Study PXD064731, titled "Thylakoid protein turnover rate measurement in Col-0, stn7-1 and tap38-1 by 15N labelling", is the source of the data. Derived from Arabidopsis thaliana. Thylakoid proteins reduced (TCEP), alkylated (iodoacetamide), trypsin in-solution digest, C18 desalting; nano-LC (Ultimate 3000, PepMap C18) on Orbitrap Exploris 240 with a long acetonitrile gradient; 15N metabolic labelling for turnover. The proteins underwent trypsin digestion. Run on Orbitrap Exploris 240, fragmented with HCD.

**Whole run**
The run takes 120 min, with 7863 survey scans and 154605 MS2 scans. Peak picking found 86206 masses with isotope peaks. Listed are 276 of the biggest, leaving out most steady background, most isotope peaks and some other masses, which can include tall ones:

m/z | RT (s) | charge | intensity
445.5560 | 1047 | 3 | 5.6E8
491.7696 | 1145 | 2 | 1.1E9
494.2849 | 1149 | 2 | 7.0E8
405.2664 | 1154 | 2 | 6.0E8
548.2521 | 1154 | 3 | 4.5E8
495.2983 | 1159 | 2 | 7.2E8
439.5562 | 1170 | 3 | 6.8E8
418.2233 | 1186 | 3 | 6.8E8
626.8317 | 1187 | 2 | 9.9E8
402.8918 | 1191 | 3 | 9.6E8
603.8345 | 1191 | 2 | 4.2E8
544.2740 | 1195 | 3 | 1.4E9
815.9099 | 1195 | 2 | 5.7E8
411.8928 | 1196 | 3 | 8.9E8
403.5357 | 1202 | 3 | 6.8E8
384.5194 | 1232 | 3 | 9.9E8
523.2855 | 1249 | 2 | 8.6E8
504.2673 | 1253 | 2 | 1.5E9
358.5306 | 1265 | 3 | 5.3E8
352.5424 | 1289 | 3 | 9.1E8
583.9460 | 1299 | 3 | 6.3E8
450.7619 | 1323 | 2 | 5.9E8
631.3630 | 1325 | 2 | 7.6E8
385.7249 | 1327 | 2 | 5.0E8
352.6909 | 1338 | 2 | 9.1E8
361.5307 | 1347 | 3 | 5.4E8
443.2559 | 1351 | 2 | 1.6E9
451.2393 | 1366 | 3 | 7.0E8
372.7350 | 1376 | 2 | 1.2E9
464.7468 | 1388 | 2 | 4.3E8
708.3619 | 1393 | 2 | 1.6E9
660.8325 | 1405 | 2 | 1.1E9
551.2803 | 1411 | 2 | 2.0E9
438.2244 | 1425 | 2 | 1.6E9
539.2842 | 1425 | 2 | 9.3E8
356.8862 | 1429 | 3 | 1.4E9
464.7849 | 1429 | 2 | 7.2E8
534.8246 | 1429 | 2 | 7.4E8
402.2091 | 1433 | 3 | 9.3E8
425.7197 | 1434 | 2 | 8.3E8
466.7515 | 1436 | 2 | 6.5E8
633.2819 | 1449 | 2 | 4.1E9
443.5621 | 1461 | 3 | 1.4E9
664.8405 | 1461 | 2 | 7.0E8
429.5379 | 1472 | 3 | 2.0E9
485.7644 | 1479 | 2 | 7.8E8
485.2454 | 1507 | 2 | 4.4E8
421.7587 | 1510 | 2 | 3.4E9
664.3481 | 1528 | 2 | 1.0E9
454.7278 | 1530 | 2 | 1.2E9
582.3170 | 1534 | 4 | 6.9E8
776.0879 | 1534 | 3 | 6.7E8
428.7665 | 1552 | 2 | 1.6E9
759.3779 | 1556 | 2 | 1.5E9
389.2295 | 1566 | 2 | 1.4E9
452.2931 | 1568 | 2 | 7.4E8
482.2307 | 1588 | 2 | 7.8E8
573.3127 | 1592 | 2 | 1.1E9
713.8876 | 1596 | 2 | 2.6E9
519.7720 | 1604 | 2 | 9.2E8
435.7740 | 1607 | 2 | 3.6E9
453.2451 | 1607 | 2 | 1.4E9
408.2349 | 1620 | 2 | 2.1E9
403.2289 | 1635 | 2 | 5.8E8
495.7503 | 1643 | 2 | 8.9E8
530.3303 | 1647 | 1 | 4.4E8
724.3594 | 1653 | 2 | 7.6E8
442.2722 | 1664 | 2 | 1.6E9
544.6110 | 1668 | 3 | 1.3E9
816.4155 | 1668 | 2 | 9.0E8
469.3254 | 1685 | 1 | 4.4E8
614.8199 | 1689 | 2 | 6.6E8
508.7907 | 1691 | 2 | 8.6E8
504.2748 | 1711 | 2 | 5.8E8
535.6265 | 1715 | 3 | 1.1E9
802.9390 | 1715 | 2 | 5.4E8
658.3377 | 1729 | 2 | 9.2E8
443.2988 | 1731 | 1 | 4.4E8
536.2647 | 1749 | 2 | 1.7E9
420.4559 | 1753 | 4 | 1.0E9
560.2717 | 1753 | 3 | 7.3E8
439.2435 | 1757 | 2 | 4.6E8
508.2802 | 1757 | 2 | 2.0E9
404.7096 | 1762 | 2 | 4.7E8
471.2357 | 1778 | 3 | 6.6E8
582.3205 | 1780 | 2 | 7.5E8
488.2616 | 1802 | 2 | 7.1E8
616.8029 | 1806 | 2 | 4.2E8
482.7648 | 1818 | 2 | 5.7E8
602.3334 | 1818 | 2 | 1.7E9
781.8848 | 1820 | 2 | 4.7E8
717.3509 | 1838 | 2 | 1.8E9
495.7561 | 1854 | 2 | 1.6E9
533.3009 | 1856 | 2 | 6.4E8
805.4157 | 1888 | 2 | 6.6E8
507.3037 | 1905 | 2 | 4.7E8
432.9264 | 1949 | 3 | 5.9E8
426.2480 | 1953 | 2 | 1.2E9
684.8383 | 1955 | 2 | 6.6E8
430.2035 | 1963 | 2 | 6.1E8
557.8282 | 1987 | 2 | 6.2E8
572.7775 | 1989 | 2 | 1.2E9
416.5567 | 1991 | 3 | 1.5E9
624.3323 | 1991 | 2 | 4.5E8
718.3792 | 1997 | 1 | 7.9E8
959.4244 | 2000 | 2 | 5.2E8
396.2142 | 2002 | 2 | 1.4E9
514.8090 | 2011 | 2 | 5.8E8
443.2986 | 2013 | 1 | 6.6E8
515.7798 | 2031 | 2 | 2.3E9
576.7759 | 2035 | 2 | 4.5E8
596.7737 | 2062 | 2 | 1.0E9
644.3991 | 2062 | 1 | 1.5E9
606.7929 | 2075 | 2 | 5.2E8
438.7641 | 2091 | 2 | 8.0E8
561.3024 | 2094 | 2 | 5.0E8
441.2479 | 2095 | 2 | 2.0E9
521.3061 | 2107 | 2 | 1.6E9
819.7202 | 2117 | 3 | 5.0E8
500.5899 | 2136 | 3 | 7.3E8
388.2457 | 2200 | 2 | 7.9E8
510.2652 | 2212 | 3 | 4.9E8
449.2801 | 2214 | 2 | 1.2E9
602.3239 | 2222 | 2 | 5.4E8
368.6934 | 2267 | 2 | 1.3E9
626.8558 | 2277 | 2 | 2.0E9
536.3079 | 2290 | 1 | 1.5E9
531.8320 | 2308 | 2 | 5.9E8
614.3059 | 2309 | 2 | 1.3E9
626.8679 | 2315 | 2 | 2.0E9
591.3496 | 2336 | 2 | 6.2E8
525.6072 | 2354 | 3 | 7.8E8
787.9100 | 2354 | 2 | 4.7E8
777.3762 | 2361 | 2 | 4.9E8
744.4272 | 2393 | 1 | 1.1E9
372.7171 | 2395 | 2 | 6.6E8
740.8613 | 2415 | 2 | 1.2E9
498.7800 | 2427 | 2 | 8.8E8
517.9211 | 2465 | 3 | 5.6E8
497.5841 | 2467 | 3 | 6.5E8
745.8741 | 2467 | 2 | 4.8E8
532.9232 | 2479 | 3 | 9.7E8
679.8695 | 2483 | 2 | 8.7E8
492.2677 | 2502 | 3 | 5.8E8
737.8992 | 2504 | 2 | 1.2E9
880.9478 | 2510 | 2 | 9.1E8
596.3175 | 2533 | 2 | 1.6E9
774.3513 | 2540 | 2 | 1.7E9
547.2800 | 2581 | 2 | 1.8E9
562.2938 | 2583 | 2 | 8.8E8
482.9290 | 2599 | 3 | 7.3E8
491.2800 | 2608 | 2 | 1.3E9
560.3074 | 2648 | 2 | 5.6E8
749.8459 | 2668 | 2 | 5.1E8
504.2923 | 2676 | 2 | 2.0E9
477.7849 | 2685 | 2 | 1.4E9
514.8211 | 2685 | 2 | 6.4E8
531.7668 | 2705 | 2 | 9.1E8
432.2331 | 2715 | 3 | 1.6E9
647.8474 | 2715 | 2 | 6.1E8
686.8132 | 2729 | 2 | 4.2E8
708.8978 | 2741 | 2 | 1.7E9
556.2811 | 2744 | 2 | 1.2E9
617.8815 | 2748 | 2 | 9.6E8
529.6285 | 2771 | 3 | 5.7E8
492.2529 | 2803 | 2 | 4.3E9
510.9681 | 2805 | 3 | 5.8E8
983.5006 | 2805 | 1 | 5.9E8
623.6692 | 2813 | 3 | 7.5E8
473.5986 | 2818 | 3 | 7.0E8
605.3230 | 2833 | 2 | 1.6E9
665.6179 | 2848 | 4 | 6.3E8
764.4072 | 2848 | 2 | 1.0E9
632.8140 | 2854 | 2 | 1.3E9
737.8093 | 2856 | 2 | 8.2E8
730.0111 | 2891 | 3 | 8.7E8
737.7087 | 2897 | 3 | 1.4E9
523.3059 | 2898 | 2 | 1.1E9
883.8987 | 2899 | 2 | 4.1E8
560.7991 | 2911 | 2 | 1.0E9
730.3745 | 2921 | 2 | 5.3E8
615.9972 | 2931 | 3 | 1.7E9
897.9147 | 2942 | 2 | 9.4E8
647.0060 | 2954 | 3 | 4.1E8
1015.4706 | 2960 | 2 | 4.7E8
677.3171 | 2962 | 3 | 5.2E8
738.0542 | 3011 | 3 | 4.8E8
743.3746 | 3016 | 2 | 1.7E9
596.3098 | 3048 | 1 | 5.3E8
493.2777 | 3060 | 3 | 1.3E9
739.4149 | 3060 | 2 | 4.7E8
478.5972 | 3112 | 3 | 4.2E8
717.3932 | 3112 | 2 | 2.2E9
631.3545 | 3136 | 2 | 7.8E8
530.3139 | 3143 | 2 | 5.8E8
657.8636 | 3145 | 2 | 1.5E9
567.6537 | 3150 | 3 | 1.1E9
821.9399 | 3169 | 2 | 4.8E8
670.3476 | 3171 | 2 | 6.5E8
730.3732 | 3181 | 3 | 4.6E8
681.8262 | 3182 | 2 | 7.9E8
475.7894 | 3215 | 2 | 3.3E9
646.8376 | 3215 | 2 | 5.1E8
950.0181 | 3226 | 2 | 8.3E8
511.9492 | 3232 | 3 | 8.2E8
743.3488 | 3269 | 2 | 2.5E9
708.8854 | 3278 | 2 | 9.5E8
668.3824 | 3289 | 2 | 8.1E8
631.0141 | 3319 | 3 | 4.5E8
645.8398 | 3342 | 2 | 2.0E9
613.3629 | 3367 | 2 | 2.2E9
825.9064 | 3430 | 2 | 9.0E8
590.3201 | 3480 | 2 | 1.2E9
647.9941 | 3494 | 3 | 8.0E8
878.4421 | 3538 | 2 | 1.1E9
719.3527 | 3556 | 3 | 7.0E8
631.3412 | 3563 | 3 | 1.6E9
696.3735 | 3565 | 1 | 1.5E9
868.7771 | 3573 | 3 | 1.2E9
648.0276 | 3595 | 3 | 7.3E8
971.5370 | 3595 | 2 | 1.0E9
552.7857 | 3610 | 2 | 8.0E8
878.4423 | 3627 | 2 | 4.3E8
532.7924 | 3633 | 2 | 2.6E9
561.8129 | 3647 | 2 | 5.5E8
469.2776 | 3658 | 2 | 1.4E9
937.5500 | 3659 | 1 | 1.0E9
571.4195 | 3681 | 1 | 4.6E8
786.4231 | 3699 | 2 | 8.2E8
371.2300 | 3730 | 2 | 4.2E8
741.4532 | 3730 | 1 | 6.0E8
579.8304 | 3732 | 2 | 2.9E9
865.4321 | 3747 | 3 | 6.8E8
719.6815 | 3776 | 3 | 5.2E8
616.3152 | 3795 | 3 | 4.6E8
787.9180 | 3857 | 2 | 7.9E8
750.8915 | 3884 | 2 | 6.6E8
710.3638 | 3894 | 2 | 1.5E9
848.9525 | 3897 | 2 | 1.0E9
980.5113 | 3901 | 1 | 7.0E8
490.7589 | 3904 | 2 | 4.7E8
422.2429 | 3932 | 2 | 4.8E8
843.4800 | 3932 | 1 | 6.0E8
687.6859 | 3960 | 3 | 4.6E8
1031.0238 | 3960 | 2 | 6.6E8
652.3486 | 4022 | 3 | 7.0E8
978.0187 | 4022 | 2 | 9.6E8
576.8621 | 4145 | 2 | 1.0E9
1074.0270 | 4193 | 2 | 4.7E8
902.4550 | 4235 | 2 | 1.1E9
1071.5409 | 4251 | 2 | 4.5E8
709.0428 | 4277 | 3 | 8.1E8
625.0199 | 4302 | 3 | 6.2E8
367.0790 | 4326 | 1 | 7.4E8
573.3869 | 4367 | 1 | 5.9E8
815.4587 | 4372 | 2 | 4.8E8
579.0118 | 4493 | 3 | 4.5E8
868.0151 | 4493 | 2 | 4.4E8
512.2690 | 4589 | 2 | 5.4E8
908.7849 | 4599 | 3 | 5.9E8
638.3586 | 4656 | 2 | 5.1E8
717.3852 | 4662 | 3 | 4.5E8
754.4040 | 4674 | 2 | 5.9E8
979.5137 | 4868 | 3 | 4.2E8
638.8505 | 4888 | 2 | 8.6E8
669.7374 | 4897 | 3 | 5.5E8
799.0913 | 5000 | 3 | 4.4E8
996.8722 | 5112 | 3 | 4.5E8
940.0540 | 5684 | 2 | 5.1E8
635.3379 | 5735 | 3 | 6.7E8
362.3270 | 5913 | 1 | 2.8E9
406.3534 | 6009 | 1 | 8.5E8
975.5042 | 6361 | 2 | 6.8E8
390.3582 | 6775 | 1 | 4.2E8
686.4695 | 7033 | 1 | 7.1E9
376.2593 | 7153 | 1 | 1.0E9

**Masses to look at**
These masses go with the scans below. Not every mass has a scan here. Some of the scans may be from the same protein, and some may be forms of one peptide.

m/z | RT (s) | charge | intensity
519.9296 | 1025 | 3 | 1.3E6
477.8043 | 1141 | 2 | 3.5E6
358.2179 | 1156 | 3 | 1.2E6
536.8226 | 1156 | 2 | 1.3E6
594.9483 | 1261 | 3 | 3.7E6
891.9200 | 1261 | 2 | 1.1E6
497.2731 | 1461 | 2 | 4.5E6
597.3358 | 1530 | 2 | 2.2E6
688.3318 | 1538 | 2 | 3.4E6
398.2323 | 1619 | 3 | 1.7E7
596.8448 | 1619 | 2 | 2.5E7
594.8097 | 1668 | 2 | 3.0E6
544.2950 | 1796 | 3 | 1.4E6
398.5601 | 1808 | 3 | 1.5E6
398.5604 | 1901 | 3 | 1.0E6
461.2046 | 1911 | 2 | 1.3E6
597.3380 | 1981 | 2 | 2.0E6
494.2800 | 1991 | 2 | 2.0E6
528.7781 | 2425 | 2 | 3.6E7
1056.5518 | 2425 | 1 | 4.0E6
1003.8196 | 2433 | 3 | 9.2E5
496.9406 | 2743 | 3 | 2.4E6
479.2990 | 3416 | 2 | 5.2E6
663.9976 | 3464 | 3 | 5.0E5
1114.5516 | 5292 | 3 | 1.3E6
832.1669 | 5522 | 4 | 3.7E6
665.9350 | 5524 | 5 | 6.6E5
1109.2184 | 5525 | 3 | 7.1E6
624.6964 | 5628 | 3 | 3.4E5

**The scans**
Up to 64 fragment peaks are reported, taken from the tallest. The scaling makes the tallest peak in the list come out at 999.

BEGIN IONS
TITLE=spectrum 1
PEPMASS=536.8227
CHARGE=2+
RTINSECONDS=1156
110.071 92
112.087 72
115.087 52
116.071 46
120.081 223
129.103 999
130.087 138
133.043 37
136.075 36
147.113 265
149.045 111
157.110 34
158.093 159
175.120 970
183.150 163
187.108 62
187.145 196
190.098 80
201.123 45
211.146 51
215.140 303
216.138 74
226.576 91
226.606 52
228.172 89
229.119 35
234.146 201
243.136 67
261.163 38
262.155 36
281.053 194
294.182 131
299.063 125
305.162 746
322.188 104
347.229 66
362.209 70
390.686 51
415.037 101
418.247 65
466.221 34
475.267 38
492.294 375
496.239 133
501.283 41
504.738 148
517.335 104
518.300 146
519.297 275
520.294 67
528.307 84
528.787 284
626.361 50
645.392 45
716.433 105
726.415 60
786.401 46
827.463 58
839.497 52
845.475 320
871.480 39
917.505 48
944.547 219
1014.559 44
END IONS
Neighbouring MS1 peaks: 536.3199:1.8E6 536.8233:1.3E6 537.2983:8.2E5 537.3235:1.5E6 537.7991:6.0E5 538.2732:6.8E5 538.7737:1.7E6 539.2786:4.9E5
What each peak is: 147.113 -> y1 | 234.146 -> y2 | 347.229 -> y3 | 517.335 -> y5 | 645.392 -> y6 | 716.433 -> y7 | 845.475 -> y8 | 944.547 -> y9 | 228.172 -> b2 | 726.415 -> b7 | 839.497 -> b8 | 129.103 -> y1-H2O | 130.087 -> y1-NH3 | 216.138 -> y2-H2O | 827.463 -> y8-H2O | 211.146 -> b2-NH3 | 528.307 -> parent-NH3++
Candidate peptides:
- KVEAQGLLSK (firm, 99%)
Protein: 3-ketoacyl-CoA thiolase 2, peroxisomal (PED1, Q56WD9)

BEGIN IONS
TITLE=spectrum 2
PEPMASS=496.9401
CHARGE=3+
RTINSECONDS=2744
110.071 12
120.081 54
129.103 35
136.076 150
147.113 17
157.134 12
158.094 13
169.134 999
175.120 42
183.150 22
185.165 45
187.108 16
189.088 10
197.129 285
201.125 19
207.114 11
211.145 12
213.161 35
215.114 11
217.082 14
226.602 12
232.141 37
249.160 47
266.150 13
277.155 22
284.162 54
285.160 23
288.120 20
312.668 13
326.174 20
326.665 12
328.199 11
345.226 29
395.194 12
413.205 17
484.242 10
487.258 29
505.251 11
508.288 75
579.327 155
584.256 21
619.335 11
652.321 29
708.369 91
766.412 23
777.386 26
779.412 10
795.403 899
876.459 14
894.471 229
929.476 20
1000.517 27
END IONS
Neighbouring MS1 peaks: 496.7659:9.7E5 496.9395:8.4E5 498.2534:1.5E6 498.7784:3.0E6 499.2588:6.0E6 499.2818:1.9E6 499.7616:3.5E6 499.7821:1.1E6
What each peak is: 147.113 -> y1 | 766.412 -> y6 | 929.476 -> y7 | 1000.517 -> y8 | 277.155 -> b2 | 129.103 -> y1-H2O | 249.160 -> a2 | 120.081 -> imm. F | 136.076 -> imm. Y
Candidate peptides:
- YLVLAYFENTKK (good, 90%)
Protein: UPF0496 protein At3g28270 (At3g28270, Q9LHD9)

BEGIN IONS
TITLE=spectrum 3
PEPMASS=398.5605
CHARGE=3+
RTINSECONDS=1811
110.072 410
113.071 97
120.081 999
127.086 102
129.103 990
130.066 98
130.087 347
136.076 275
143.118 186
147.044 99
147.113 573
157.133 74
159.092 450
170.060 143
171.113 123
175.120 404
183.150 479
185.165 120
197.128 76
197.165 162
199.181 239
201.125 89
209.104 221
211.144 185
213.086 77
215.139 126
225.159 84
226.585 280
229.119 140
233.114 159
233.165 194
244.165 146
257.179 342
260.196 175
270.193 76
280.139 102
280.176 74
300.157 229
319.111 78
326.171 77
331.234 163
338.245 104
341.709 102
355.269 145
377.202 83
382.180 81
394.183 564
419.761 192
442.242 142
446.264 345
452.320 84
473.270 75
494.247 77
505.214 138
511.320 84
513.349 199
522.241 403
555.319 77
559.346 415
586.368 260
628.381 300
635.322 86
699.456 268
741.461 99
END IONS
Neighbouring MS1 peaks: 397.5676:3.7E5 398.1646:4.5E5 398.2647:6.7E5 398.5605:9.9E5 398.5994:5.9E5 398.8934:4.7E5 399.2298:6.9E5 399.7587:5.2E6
What each peak is: 147.113 -> y1 | 260.196 -> y2 | 331.234 -> y3 | 446.264 -> y4 | 559.346 -> y5 | 280.176 -> y5++ | 209.104 -> b2 | 280.139 -> b3 | 394.183 -> b4 | 233.114 -> b5++ | 522.241 -> b6 | 635.322 -> b7 | 129.103 -> y1-H2O | 130.087 -> y1-NH3 | 505.214 -> b6-NH3 | 494.247 -> a6 | 300.157 -> int LN(deam)A | 110.072 -> imm. H
Candidate peptides:
- HAANAGLLN(deam)ALK (firm, 99%)
Protein: L-ascorbate peroxidase T, chloroplastic (APXT, Q42593)

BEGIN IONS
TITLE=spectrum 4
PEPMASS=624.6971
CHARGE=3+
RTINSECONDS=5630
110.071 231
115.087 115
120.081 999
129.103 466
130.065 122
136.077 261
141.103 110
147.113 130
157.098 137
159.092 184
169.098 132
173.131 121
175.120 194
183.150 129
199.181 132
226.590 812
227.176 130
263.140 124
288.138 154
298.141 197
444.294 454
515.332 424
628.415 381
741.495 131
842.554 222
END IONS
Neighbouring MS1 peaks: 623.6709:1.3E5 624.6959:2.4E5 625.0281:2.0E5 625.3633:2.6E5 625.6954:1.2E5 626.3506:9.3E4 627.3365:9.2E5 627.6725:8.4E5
What each peak is: 175.120 -> y1 | 444.294 -> y4 | 515.332 -> y5 | 628.415 -> y6 | 741.495 -> y7 | 842.554 -> y8 | 157.098 -> b2 | 288.138 -> b3 | 129.103 -> a2
Candidate peptides:
- GVMISNESIVTLIAGVIR (good, 90%)
Protein: Long chain acyl-CoA synthetase 4 (LACS4, Q9T0A0)

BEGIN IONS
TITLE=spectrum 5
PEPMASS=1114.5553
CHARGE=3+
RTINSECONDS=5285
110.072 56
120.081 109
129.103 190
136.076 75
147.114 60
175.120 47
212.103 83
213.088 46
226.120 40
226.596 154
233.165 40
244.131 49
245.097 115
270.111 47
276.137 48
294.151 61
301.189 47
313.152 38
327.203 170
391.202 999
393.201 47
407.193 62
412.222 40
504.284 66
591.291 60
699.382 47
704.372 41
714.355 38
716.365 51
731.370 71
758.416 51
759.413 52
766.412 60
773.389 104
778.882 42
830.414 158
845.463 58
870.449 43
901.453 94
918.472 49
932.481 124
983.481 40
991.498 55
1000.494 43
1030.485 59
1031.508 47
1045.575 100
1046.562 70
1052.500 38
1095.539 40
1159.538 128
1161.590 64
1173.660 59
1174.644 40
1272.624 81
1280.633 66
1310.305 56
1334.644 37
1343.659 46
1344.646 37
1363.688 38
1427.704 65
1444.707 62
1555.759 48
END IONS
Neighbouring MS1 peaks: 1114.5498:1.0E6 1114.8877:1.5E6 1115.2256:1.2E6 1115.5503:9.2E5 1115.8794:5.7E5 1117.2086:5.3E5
What each peak is: 147.114 -> y1 | 294.151 -> y2 | 391.202 -> y3 | 504.284 -> y4 | 716.365 -> y6 | 773.389 -> y7 | 830.414 -> y8 | 901.453 -> y9 | 1030.485 -> y10 | 1159.538 -> y11 | 1272.624 -> y12 | 1343.659 -> y13 | 1444.707 -> y14 | 1031.508 -> y20++ | 244.131 -> b2 | 407.193 -> b3 | 731.370 -> b6 | 1052.500 -> b9 | 1280.633 -> b11 | 1427.704 -> b12 | 714.355 -> b12++ | 1555.759 -> b13 | 870.449 -> b15++ | 129.103 -> y1-H2O | 327.203 -> y3-CH4SO | 766.412 -> y8-CH4SO | 1095.539 -> y11-CH4SO | 226.120 -> b2-H2O | 991.498 -> b18-NH3++ | 212.103 -> int PN | 213.088 -> int PD | 245.097 -> int PM(ox) | 270.111 -> int GPD | 276.137 -> int FQ | 412.222 -> int PNIS | 120.081 -> imm. F | 136.076 -> imm. Y
Candidate peptides:
- DKYPNISYADLFQLASATAIEEAGGPDIPM(ox)K (firm, 99%)
Protein: L-ascorbate peroxidase T, chloroplastic (APXT, Q42593)

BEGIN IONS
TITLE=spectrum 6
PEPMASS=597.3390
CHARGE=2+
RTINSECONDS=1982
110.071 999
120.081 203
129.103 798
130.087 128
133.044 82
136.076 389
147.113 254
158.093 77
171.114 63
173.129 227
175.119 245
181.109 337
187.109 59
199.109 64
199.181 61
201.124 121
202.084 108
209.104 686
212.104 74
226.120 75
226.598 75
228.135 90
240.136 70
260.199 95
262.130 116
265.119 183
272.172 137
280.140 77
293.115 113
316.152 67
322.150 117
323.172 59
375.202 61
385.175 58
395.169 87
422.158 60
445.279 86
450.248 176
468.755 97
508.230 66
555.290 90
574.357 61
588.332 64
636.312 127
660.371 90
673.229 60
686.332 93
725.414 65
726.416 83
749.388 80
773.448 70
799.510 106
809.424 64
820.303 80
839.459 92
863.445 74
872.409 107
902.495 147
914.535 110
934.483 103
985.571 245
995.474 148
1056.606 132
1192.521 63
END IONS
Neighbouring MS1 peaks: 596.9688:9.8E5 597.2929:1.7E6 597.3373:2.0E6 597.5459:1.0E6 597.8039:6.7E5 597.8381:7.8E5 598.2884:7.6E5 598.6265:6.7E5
Same neutral mass as scan 3, at another charge, but 3 min later. A modification may sit on another residue here, which would move the fragments between the two sites. The peaks in common include that scan's b2, b3, y1 and y2.
What each peak is: 147.113 -> y1 | 260.199 -> y2 | 445.279 -> y4 | 799.510 -> y8 | 914.535 -> y9 | 985.571 -> y10 | 1056.606 -> y11 | 209.104 -> b2 | 280.140 -> b3 | 395.169 -> b4 | 636.312 -> b7 | 749.388 -> b8 | 375.202 -> b8++ | 863.445 -> b9 | 934.483 -> b10 | 129.103 -> y1-H2O | 130.087 -> y1-NH3 | 262.130 -> b3-H2O | 181.109 -> a2 | 588.332 -> parent-H2O++ | 171.114 -> int GL | 228.135 -> int LN | 110.071 -> imm. H
Candidate peptides:
- HAAN(deam)AGLLNALK (firm, 99%)
Protein: L-ascorbate peroxidase T, chloroplastic (APXT, Q42593)

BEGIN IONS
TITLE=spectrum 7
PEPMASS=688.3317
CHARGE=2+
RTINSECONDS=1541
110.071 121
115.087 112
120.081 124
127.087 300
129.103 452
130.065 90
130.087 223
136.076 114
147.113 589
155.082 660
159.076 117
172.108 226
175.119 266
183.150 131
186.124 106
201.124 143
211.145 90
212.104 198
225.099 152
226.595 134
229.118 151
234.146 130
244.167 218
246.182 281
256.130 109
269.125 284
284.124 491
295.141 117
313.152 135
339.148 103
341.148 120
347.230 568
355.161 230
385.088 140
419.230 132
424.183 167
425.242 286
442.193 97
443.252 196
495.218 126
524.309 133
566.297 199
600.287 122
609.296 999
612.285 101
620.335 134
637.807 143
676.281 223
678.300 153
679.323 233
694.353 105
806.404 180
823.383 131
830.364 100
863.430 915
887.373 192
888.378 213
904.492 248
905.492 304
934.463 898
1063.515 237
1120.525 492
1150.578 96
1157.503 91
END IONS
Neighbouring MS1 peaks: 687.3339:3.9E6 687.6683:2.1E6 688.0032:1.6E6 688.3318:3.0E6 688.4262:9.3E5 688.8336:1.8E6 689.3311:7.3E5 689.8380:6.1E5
What each peak is: 147.113 -> y1 | 246.182 -> y2 | 347.230 -> y3 | 806.404 -> y7 | 863.430 -> y8 | 934.463 -> y9 | 1063.515 -> y10 | 1120.525 -> y11 | 609.296 -> y12++ | 637.807 -> y13++ | 159.076 -> b2 | 256.130 -> b3 | 313.152 -> b4 | 442.193 -> b5 | 129.103 -> y1-H2O | 130.087 -> y1-NH3 | 600.287 -> y12-H2O++ | 295.141 -> b4-H2O | 424.183 -> b5-H2O | 495.218 -> b6-H2O | 679.323 -> parent-H2O++ | 127.087 -> int GP-CO | 155.082 -> int GP | 201.124 -> int TV | 212.104 -> int GPG | 284.124 -> int PGE | 341.148 -> int GPGE | 355.161 -> int PGEA
Candidate peptides:
- TGPGEAGGQ(deam)SWTVK (firm, 98%)
Protein: L-ascorbate peroxidase T, chloroplastic (APXT, Q42593)

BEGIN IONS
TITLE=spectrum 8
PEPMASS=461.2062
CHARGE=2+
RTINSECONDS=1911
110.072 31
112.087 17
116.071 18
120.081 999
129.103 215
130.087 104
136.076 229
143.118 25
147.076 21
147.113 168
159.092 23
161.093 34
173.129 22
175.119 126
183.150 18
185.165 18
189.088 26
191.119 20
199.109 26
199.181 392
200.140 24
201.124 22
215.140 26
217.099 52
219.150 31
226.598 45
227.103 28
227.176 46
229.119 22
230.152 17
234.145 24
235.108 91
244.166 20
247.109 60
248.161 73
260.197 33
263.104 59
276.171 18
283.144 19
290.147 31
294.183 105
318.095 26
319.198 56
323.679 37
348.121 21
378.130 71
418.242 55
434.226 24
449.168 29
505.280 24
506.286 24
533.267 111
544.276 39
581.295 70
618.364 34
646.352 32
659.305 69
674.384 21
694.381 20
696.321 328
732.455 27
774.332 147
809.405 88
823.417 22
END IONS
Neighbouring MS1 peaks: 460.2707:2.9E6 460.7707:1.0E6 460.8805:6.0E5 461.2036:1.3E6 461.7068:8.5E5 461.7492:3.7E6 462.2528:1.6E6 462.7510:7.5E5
What each peak is: 147.113 -> y1 | 294.183 -> y2 | 544.276 -> y4 | 659.305 -> y5 | 774.332 -> y6 | 263.104 -> b2 | 378.130 -> b3 | 129.103 -> y1-H2O | 130.087 -> y1-NH3 | 276.171 -> y2-H2O | 235.108 -> a2 | 318.095 -> int DN(deam)S | 120.081 -> imm. F | 136.076 -> imm. Y
Candidate peptides:
- FDN(deam)SYFK (firm, 99%)
Protein: L-ascorbate peroxidase T, chloroplastic (APXT, Q42593) (or a close relative)

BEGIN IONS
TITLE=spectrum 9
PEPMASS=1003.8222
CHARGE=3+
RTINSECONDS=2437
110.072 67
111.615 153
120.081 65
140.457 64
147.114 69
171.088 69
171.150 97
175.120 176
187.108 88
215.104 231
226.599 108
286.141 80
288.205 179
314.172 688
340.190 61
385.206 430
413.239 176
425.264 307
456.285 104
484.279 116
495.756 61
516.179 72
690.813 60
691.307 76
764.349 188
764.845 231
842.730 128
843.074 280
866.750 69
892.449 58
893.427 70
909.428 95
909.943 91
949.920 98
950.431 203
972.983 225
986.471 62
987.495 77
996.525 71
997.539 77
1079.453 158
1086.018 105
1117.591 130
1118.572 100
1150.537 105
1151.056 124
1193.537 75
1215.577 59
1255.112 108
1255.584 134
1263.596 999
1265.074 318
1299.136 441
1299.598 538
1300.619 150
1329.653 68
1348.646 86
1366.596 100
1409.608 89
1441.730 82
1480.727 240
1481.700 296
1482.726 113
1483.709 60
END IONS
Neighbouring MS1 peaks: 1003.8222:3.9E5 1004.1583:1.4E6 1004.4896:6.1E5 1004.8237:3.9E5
What each peak is: 175.120 -> y1 | 288.205 -> y2 | 425.264 -> y3 | 892.449 -> y8 | 1117.591 -> y11 | 1329.653 -> y13 | 1086.018 -> y20++ | 1150.537 -> y21++ | 1263.596 -> y23++ | 1348.646 -> y25++ | 215.104 -> b2 | 314.172 -> b3 | 413.239 -> b4 | 484.279 -> b5 | 1215.577 -> y12-NH3 | 187.108 -> a2 | 456.285 -> a5 | 516.179 -> int PEQ(deam)C(cam) | 110.072 -> imm. H
Candidate peptides:
- VDVVAPEQ(deam)C(cam)PEEGRLPDAGPPSPADHLR (good, 90%)
Protein: L-ascorbate peroxidase T, chloroplastic (APXT, Q42593)

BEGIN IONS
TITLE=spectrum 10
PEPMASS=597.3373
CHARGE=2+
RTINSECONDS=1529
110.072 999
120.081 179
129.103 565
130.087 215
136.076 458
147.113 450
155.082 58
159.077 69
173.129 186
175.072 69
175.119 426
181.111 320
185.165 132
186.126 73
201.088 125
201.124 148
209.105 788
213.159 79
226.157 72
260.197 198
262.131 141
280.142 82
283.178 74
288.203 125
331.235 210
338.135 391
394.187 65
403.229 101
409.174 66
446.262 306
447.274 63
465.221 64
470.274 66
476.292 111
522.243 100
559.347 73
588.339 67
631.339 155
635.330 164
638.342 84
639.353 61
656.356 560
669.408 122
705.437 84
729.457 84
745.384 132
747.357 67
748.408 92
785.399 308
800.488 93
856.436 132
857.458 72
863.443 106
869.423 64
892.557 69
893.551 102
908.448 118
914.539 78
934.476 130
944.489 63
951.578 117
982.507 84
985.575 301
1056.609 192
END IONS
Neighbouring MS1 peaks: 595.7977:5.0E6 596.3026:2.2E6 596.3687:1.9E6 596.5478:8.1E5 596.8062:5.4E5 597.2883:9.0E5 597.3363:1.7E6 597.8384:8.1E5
Same neutral mass as scan 3, in a different charge state, but 5 min earlier. The peaks in common include that scan's b4, b6, b7, y1, y2, y3, y4 and y5.
What each peak is: 147.113 -> y1 | 260.197 -> y2 | 331.235 -> y3 | 446.262 -> y4 | 559.347 -> y5 | 729.457 -> y7 | 800.488 -> y8 | 914.539 -> y9 | 985.575 -> y10 | 1056.609 -> y11 | 209.105 -> b2 | 280.142 -> b3 | 394.187 -> b4 | 465.221 -> b5 | 522.243 -> b6 | 635.330 -> b7 | 748.408 -> b8 | 863.443 -> b9 | 934.476 -> b10 | 129.103 -> y1-H2O | 130.087 -> y1-NH3 | 262.131 -> b3-H2O | 181.111 -> a2 | 588.339 -> parent-H2O++ | 110.072 -> imm. H
Candidate peptides:
- HAANAGLLN(deam)ALK (firm, 99%)
Protein: L-ascorbate peroxidase T, chloroplastic (APXT, Q42593)

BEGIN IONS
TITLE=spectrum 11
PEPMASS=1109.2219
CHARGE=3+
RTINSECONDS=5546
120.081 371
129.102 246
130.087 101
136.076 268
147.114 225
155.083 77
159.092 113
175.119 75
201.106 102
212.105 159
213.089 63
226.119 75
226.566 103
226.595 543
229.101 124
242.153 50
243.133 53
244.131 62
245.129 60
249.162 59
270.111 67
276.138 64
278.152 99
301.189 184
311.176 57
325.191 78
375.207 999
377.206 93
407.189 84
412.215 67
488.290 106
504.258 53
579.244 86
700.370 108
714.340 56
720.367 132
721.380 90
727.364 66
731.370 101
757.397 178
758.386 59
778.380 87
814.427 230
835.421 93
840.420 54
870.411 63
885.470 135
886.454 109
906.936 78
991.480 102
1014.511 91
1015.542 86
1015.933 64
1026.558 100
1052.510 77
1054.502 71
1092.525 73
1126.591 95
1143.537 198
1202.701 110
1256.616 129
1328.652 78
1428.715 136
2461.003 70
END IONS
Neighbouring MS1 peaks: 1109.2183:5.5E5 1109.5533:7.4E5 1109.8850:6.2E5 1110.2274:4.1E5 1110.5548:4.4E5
Relative to scan 5, the neutral mass is about 16.00 Da lighter. Recurring here: scan 5's b2, b3, b6, b9, b12++ and y1. Moved by the same mass: that scan's y2 to 278.152, y3 to 375.207, y4 to 488.290, y6 to 700.370, y7 to 757.397.
What each peak is: 147.114 -> y1 | 278.152 -> y2 | 375.207 -> y3 | 488.290 -> y4 | 700.370 -> y6 | 757.397 -> y7 | 814.427 -> y8 | 1014.511 -> y10 | 1143.537 -> y11 | 1256.616 -> y12 | 1428.715 -> y14 | 244.131 -> b2 | 407.189 -> b3 | 731.370 -> b6 | 1052.510 -> b9 | 714.340 -> b12++ | 778.380 -> b13++ | 129.102 -> y1-H2O | 130.087 -> y1-NH3 | 226.119 -> b2-H2O | 991.480 -> b18-NH3++ | 155.083 -> int GP | 201.106 -> int PM-CO | 212.105 -> int PN | 213.089 -> int PD | 229.101 -> int PM | 242.153 -> int QL | 243.133 -> int IE | 270.111 -> int GPD | 325.191 -> int PNI | 120.081 -> imm. F | 136.076 -> imm. Y
Candidate peptides:
- DKYPNISYADLFQLASATAIEEAGGPDIPMK (firm, 99%)
Protein: L-ascorbate peroxidase T, chloroplastic (APXT, Q42593)

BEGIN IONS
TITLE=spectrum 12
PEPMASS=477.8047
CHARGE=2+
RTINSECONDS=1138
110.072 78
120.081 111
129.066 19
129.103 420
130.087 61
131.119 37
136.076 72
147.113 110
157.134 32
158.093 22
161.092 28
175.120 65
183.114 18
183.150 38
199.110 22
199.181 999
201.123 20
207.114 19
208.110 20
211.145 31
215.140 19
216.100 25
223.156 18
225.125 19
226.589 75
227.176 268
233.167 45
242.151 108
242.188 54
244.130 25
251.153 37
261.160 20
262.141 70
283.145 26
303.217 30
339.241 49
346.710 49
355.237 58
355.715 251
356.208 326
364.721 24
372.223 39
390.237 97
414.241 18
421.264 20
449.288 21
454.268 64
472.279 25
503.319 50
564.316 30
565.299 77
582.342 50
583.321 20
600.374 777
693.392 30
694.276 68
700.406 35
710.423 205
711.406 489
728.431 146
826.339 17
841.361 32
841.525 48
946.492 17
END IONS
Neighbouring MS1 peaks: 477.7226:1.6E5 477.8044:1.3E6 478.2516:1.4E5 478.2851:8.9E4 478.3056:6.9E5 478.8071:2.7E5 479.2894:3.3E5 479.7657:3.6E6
What each peak is: 147.113 -> y1 | 262.141 -> y2 | 390.237 -> y3 | 503.319 -> y4 | 600.374 -> y5 | 728.431 -> y6 | 364.721 -> y6++ | 841.525 -> y7 | 421.264 -> y7++ | 227.176 -> b2 | 355.237 -> b3 | 129.103 -> y1-H2O | 130.087 -> y1-NH3 | 244.130 -> y2-H2O | 372.223 -> y3-H2O | 710.423 -> y6-H2O | 711.406 -> y6-NH3 | 355.715 -> y6-H2O++ | 356.208 -> y6-NH3++ | 199.181 -> a2 | 183.150 -> int PL-CO | 211.145 -> int PL | 242.151 -> int IQ | 242.188 -> int LK | 339.241 -> int PLK | 454.268 -> int PLKD
Candidate peptides:
- LIQPLKDK (firm, 99%)
Protein: L-ascorbate peroxidase T, chloroplastic (APXT, Q42593)

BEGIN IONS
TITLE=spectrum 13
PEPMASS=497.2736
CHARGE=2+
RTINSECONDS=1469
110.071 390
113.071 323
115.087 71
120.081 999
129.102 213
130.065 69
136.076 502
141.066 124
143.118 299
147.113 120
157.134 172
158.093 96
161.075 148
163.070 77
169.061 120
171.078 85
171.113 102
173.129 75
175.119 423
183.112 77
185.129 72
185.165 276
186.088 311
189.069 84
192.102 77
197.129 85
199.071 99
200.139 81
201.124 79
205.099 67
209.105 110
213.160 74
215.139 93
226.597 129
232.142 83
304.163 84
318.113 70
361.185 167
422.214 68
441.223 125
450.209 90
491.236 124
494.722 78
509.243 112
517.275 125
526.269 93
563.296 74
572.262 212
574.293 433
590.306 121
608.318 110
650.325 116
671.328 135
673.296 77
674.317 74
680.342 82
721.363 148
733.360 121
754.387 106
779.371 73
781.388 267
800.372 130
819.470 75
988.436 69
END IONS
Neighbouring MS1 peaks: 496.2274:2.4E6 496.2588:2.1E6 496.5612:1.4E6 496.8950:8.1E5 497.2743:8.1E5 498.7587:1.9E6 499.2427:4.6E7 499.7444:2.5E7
What each peak is: 175.119 -> y1 | 304.163 -> y2 | 680.342 -> y5 | 781.388 -> y6 | 213.160 -> b2 | 158.093 -> y1-NH3 | 185.165 -> a2 | 120.081 -> imm. F
Candidate peptides:
- VLTTQFER (good, 95%)
Protein: UPF0496 protein At3g28270 (At3g28270, Q9LHD9)

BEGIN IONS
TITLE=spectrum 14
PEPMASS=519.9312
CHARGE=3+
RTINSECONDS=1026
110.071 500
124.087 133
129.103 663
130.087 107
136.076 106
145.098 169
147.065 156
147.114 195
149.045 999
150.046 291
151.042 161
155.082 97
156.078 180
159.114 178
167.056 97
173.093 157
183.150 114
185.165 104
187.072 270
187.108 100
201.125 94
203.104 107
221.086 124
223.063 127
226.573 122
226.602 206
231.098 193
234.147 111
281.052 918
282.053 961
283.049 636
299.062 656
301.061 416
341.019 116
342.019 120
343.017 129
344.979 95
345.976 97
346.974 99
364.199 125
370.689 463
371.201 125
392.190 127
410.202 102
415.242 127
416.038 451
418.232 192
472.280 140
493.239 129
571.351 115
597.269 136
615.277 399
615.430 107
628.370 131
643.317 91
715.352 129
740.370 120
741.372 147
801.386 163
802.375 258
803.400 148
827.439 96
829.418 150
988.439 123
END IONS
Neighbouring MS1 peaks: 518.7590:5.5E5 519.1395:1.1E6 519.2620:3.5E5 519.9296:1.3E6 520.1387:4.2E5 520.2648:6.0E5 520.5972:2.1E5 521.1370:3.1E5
What each peak is: 147.114 -> y1 | 234.147 -> y2 | 615.277 -> y5 | 801.386 -> y7 | 715.352 -> y13++ | 472.280 -> b4 | 571.351 -> b5 | 628.370 -> b6 | 129.103 -> y1-H2O | 130.087 -> y1-NH3 | 597.269 -> y5-H2O | 392.190 -> y7-H2O++ | 110.071 -> imm. H
Candidate peptides:
- KITEVGESVEDHSK (firm, 99%)
Protein: UPF0496 protein At3g28270 (At3g28270, Q9LHD9)

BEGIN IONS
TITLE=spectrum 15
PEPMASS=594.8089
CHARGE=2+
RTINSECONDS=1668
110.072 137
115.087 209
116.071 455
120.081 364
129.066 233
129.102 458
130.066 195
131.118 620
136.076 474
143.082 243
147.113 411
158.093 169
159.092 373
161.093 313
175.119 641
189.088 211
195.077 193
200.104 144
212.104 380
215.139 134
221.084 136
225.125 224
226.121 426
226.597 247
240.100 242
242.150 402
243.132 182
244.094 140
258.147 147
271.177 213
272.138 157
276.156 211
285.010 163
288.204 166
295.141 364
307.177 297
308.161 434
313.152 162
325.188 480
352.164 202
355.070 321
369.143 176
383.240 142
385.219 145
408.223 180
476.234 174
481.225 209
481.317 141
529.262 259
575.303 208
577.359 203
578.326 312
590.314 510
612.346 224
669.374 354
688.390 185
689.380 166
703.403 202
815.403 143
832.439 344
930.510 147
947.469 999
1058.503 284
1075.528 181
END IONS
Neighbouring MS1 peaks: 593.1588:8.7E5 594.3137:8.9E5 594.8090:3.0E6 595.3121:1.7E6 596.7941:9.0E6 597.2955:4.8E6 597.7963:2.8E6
What each peak is: 147.113 -> y1 | 276.156 -> y2 | 590.314 -> y5 | 703.403 -> y6 | 832.439 -> y7 | 947.469 -> y8 | 1075.528 -> y9 | 242.150 -> b2 | 129.102 -> y1-H2O | 258.147 -> y2-H2O | 1058.503 -> y9-NH3 | 529.262 -> y9-H2O++ | 225.125 -> b2-NH3
Candidate peptides:
- IQDEISNLEK (firm, 99%)
Protein: UPF0496 protein At3g28270 (At3g28270, Q9LHD9)

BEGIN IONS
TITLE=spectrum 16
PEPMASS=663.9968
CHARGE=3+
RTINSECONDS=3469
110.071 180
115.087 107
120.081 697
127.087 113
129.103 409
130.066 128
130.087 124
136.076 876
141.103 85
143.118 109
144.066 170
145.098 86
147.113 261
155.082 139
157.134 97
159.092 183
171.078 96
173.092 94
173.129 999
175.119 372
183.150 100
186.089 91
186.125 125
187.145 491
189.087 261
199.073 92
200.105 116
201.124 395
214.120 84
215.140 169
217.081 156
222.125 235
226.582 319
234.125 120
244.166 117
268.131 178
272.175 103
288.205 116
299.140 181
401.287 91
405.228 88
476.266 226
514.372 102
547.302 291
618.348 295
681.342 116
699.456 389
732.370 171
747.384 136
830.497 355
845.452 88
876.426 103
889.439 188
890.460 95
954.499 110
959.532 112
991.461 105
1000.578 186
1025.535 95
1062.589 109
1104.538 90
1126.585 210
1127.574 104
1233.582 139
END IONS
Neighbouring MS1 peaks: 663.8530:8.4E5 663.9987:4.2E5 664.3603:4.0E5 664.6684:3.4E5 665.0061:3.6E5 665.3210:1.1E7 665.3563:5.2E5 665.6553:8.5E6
What each peak is: 175.119 -> y1 | 288.205 -> y2 | 401.287 -> y3 | 514.372 -> y4 | 699.456 -> y6 | 830.497 -> y7 | 959.532 -> y8 | 215.140 -> b2 | 1126.585 -> y10-H2O | 1127.574 -> y10-NH3 | 187.145 -> a2
Candidate peptides:
- TIENC(cam)VENAEMGQLLIR (firm, 99%)
Protein: UPF0496 protein At3g28270 (At3g28270, Q9LHD9)

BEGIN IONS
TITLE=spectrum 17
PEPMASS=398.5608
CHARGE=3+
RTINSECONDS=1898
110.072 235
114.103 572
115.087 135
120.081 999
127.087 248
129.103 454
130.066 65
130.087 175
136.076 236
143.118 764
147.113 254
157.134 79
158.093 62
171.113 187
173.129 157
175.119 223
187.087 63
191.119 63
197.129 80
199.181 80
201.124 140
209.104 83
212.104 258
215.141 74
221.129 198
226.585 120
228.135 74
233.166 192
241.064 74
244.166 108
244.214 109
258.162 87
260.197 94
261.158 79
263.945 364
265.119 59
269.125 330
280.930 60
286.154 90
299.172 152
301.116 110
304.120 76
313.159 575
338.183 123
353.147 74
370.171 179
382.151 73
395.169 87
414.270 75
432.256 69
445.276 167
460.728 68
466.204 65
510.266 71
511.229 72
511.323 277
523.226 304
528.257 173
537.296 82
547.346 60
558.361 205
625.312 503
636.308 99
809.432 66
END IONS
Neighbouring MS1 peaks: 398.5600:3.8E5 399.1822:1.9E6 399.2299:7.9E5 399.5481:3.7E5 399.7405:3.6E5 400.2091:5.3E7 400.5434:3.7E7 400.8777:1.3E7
The same neutral mass as scan 10, at another charge, but 6 min later. A modification may sit on another residue here, which would move the fragments between the two sites. Recurring here: scan 10's b2, y1 and y2.
What each peak is: 147.113 -> y1 | 260.197 -> y2 | 445.276 -> y4 | 558.361 -> y5 | 209.104 -> b2 | 395.169 -> b4 | 466.204 -> b5 | 523.226 -> b6 | 636.308 -> b7 | 129.103 -> y1-H2O | 130.087 -> y1-NH3 | 110.072 -> imm. H
Candidate peptides:
- HAAN(deam)AGLLNALK (firm, 98%)
Protein: L-ascorbate peroxidase T, chloroplastic (APXT, Q42593)

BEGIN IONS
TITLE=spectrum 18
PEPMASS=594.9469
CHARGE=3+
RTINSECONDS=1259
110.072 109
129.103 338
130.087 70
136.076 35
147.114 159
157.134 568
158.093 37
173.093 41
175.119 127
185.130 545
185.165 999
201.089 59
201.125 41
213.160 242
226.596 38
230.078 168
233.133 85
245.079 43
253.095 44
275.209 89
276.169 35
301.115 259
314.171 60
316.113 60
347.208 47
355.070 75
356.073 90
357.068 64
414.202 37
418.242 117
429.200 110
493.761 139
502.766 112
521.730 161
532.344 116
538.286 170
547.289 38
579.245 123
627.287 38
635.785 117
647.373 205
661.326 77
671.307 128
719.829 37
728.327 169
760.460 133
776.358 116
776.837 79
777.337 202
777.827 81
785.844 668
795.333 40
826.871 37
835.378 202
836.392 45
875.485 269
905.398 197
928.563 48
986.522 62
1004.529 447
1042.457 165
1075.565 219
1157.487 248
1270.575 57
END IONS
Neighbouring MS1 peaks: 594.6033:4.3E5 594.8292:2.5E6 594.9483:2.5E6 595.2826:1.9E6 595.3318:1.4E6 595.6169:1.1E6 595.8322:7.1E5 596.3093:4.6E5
What each peak is: 175.119 -> y1 | 276.169 -> y2 | 347.208 -> y3 | 418.242 -> y4 | 547.289 -> y5 | 661.326 -> y6 | 776.358 -> y7 | 905.398 -> y8 | 1042.457 -> y9 | 521.730 -> y9++ | 1157.487 -> y10 | 579.245 -> y10++ | 1270.575 -> y11 | 635.785 -> y11++ | 671.307 -> y12++ | 728.327 -> y13++ | 785.844 -> y14++ | 835.378 -> y15++ | 213.160 -> b2 | 158.093 -> y1-NH3 | 776.837 -> y14-H2O++ | 777.337 -> y14-NH3++ | 826.871 -> y15-NH3++ | 185.165 -> a2 | 157.134 -> int AI-CO | 173.093 -> int AT | 185.130 -> int AI | 201.089 -> int EA | 230.078 -> int DN | 245.079 -> int ED | 253.095 -> int DH | 301.115 -> int DNA | 414.202 -> int DNAI | 110.072 -> imm. H
Candidate peptides:
- LVDNAIDHEDNEAATR (firm, 99%)
Protein: UPF0496 protein At3g28270 (At3g28270, Q9LHD9)

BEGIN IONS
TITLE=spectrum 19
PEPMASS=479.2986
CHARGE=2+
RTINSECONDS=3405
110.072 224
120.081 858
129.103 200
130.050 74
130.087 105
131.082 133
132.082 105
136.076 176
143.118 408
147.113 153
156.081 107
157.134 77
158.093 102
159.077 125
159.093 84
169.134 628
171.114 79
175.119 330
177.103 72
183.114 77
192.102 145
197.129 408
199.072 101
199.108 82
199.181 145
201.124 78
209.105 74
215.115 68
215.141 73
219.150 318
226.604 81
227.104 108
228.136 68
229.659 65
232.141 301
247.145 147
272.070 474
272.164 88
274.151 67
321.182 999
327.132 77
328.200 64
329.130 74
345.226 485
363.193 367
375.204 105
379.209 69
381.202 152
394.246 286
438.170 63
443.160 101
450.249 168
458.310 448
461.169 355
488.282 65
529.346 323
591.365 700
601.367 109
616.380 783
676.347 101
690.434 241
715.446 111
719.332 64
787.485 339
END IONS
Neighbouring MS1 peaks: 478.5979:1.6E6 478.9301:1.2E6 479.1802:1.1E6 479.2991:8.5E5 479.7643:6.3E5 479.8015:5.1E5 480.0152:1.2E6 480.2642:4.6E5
What each peak is: 175.119 -> y1 | 591.365 -> y5 | 690.434 -> y6 | 787.485 -> y7 | 394.246 -> y7++ | 171.114 -> b2 | 158.093 -> y1-NH3 | 143.118 -> a2 | 120.081 -> imm. F
Candidate peptides:
- GLPVLGVFR (fair, 65%)
Protein: 3-ketoacyl-CoA thiolase 2, peroxisomal (PED1, Q56WD9), if the peptide is right

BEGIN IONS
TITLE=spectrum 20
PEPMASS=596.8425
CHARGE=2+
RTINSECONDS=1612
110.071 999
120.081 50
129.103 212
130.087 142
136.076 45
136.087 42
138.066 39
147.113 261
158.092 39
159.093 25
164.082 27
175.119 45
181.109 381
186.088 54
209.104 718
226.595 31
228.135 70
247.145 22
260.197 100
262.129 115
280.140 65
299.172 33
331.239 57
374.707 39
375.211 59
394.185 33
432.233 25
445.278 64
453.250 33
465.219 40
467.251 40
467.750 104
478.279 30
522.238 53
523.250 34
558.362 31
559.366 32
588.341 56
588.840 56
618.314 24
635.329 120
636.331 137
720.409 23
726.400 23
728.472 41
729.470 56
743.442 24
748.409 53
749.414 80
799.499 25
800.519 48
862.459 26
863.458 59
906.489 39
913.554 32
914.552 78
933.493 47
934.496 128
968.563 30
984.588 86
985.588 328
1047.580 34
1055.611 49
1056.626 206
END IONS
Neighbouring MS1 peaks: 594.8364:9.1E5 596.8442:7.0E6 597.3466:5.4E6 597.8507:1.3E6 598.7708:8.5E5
Compared with scan 3, the neutral mass is about 0.99 Da lighter. The peaks in common include scan 3's b2, b3, b4, b6, b7, y1, y2 and y3. Shifted by that mass: scan 3's y4 to 445.278, y5 to 558.362.
What each peak is: 147.113 -> y1 | 260.197 -> y2 | 331.239 -> y3 | 445.278 -> y4 | 558.362 -> y5 | 728.472 -> y7 | 799.499 -> y8 | 913.554 -> y9 | 984.588 -> y10 | 1055.611 -> y11 | 209.104 -> b2 | 280.140 -> b3 | 394.185 -> b4 | 465.219 -> b5 | 522.238 -> b6 | 635.329 -> b7 | 748.409 -> b8 | 374.707 -> b8++ | 862.459 -> b9 | 933.493 -> b10 | 467.251 -> b10++ | 129.103 -> y1-H2O | 130.087 -> y1-NH3 | 262.129 -> b3-H2O | 181.109 -> a2 | 588.341 -> parent-NH3++ | 158.092 -> int AN-CO | 186.088 -> int AN | 228.135 -> int LN | 299.172 -> int LNA | 110.071 -> imm. H | 588.840 -> parent-NH3++ isotope
Candidate peptides:
- HAANAGLLNALK (firm, 99%)
Protein: L-ascorbate peroxidase T, chloroplastic (APXT, Q42593)

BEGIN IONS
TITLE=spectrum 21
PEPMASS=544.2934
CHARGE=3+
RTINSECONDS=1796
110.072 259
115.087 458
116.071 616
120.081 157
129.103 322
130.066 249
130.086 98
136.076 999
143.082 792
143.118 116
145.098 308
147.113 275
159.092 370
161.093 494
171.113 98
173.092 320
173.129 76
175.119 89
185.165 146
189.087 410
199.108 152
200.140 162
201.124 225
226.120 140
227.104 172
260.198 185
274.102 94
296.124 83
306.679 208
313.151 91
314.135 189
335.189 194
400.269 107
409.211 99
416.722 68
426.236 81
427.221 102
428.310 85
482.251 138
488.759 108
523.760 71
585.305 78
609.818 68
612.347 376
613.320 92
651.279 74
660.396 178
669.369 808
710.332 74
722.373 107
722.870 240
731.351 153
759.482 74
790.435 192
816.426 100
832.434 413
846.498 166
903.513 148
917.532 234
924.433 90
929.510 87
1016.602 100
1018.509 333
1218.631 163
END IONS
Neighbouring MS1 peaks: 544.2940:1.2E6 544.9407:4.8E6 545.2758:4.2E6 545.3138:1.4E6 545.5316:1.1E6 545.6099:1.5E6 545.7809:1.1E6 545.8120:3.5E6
What each peak is: 147.113 -> y1 | 260.198 -> y2 | 790.435 -> y7 | 903.513 -> y8 | 1016.602 -> y9 | 143.082 -> b2 | 129.103 -> y1-H2O | 130.086 -> y1-NH3 | 115.087 -> a2
Candidate peptides:
- AASDAAQLISAKEDIK (good, 90%)
Protein: L-ascorbate peroxidase T, chloroplastic (APXT, Q42593)

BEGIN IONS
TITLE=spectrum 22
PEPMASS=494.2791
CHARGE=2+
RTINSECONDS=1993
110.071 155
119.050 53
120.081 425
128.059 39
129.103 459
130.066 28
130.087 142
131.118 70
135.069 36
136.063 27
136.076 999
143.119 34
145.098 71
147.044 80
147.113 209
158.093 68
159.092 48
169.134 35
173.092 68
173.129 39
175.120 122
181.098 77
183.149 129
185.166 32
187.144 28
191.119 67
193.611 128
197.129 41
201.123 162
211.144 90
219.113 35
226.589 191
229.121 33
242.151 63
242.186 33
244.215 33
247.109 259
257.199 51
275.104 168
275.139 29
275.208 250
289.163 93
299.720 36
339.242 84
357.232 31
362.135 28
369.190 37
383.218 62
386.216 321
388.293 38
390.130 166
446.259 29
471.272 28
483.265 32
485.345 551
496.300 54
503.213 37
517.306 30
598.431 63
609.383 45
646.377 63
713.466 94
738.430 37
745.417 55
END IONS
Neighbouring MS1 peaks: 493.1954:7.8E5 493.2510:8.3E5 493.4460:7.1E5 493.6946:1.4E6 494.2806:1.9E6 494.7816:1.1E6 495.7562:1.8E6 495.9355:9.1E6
What each peak is: 147.113 -> y1 | 275.208 -> y2 | 388.293 -> y3 | 485.345 -> y4 | 598.431 -> y5 | 299.720 -> y5++ | 357.232 -> y6++ | 275.104 -> b2 | 390.130 -> b3 | 503.213 -> b4 | 129.103 -> y1-H2O | 130.087 -> y1-NH3 | 257.199 -> y2-H2O | 247.109 -> a2 | 362.135 -> a3 | 183.149 -> int LP-CO | 201.123 -> int DL-CO | 211.144 -> int LP | 229.121 -> int DL | 242.186 -> int IK | 339.242 -> int PIK | 136.076 -> imm. Y
Candidate peptides:
- (pyro)-QYDLPIKK (firm, 99%)
Protein: Long chain acyl-CoA synthetase 4 (LACS4, Q9T0A0)

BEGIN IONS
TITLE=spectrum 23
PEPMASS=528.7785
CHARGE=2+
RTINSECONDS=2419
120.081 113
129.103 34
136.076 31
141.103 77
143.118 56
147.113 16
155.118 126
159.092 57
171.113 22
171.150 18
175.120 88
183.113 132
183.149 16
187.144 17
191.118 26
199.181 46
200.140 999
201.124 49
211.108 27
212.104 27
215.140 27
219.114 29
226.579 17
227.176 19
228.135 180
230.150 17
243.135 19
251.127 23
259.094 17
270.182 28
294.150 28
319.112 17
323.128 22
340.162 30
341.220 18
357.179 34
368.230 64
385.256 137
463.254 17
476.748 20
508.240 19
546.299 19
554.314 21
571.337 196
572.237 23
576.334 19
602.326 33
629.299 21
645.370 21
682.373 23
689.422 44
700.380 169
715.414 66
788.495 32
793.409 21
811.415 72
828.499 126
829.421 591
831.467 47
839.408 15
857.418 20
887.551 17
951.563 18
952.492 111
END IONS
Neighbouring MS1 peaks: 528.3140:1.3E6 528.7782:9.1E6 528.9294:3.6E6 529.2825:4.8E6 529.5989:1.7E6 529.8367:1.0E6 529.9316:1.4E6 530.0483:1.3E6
What each peak is: 175.120 -> y1 | 385.256 -> y3 | 571.337 -> y4 | 700.380 -> y5 | 829.421 -> y6 | 228.135 -> b2 | 357.179 -> b3 | 368.230 -> y3-NH3 | 554.314 -> y4-NH3 | 682.373 -> y5-H2O | 811.415 -> y6-H2O | 211.108 -> b2-NH3 | 200.140 -> a2 | 215.140 -> int IE-CO | 243.135 -> int IE | 259.094 -> int EE | 159.092 -> imm. W
Candidate peptides:
- NIEEWPLR (firm, 99%)
Protein: L-ascorbate peroxidase T, chloroplastic (APXT, Q42593)
Likely co-fragmented peptide: GIVVLITSQK, charge 2, m/z 529.33; its peaks: 147.113 -> y1 | 171.113 -> b2 | 270.182 -> b3 | 463.254 -> y4 | 576.334 -> y5 | 689.422 -> y6 | 788.495 -> y7

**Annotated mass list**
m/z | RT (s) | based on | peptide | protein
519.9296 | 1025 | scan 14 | KITEVGESVEDHSK | At3g28270
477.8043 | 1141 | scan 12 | LIQPLKDK | APXT
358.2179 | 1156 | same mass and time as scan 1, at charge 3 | KVEAQGLLSK | PED1
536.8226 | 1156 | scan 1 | KVEAQGLLSK | PED1
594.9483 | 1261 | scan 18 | LVDNAIDHEDNEAATR | At3g28270
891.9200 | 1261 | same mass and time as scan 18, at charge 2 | LVDNAIDHEDNEAATR | At3g28270
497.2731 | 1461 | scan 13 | VLTTQFER | At3g28270
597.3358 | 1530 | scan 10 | HAANAGLLN(deam)ALK | APXT
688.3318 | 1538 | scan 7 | TGPGEAGGQ(deam)SWTVK | APXT
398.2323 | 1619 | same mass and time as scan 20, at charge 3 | HAANAGLLNALK | APXT
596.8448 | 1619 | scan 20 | HAANAGLLNALK | APXT
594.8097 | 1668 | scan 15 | IQDEISNLEK | At3g28270
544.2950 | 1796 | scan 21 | AASDAAQLISAKEDIK | APXT
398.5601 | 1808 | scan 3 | HAANAGLLN(deam)ALK | APXT
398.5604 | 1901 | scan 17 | HAAN(deam)AGLLNALK | APXT
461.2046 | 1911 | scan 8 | FDN(deam)SYFK | APXT (or a close relative)
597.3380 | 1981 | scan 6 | HAAN(deam)AGLLNALK | APXT
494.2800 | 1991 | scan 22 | (pyro)-QYDLPIKK | LACS4
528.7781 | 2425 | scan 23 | NIEEWPLR | APXT
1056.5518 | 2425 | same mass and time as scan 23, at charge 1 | NIEEWPLR | APXT
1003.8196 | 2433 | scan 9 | VDVVAPEQ(deam)C(cam)PEEGRLPDAGPPSPADHLR | APXT
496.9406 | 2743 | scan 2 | YLVLAYFENTKK | At3g28270
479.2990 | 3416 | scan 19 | GLPVLGVFR (uncertain) | PED1, if the peptide is right
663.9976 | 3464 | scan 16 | TIENC(cam)VENAEMGQLLIR | At3g28270
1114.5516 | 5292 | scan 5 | DKYPNISYADLFQLASATAIEEAGGPDIPM(ox)K | APXT
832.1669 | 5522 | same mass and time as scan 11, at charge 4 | DKYPNISYADLFQLASATAIEEAGGPDIPMK | APXT
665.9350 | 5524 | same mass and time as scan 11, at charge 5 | DKYPNISYADLFQLASATAIEEAGGPDIPMK | APXT
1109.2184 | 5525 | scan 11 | DKYPNISYADLFQLASATAIEEAGGPDIPMK | APXT
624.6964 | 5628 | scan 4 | GVMISNESIVTLIAGVIR | LACS4

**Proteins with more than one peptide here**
- Scans 2, 13, 14, 15, 16 and 18: 6 peptides of UPF0496 protein At3g28270 (At3g28270, Q9LHD9). These scans cover residues 95-106, 113-129, 172-179, 198-207, 315-330 and 346-359 of its 374 residues.
- Scans 3, 5, 6, 7, 8, 9, 10, 11, 12, 17, 20, 21 and 23: 8 peptides of L-ascorbate peroxidase T, chloroplastic (APXT, Q42593). These scans cover residues 79-94, 120-127, 142-190, 194-221, 263-276 and 280-286 of its 426 residues. 1 of the peptides could also come from a close relative.
- Scans 4 and 22: 2 peptides of Long chain acyl-CoA synthetase 4 (LACS4, Q9T0A0). These scans cover residues 214-221 and 240-257 of its 666 residues.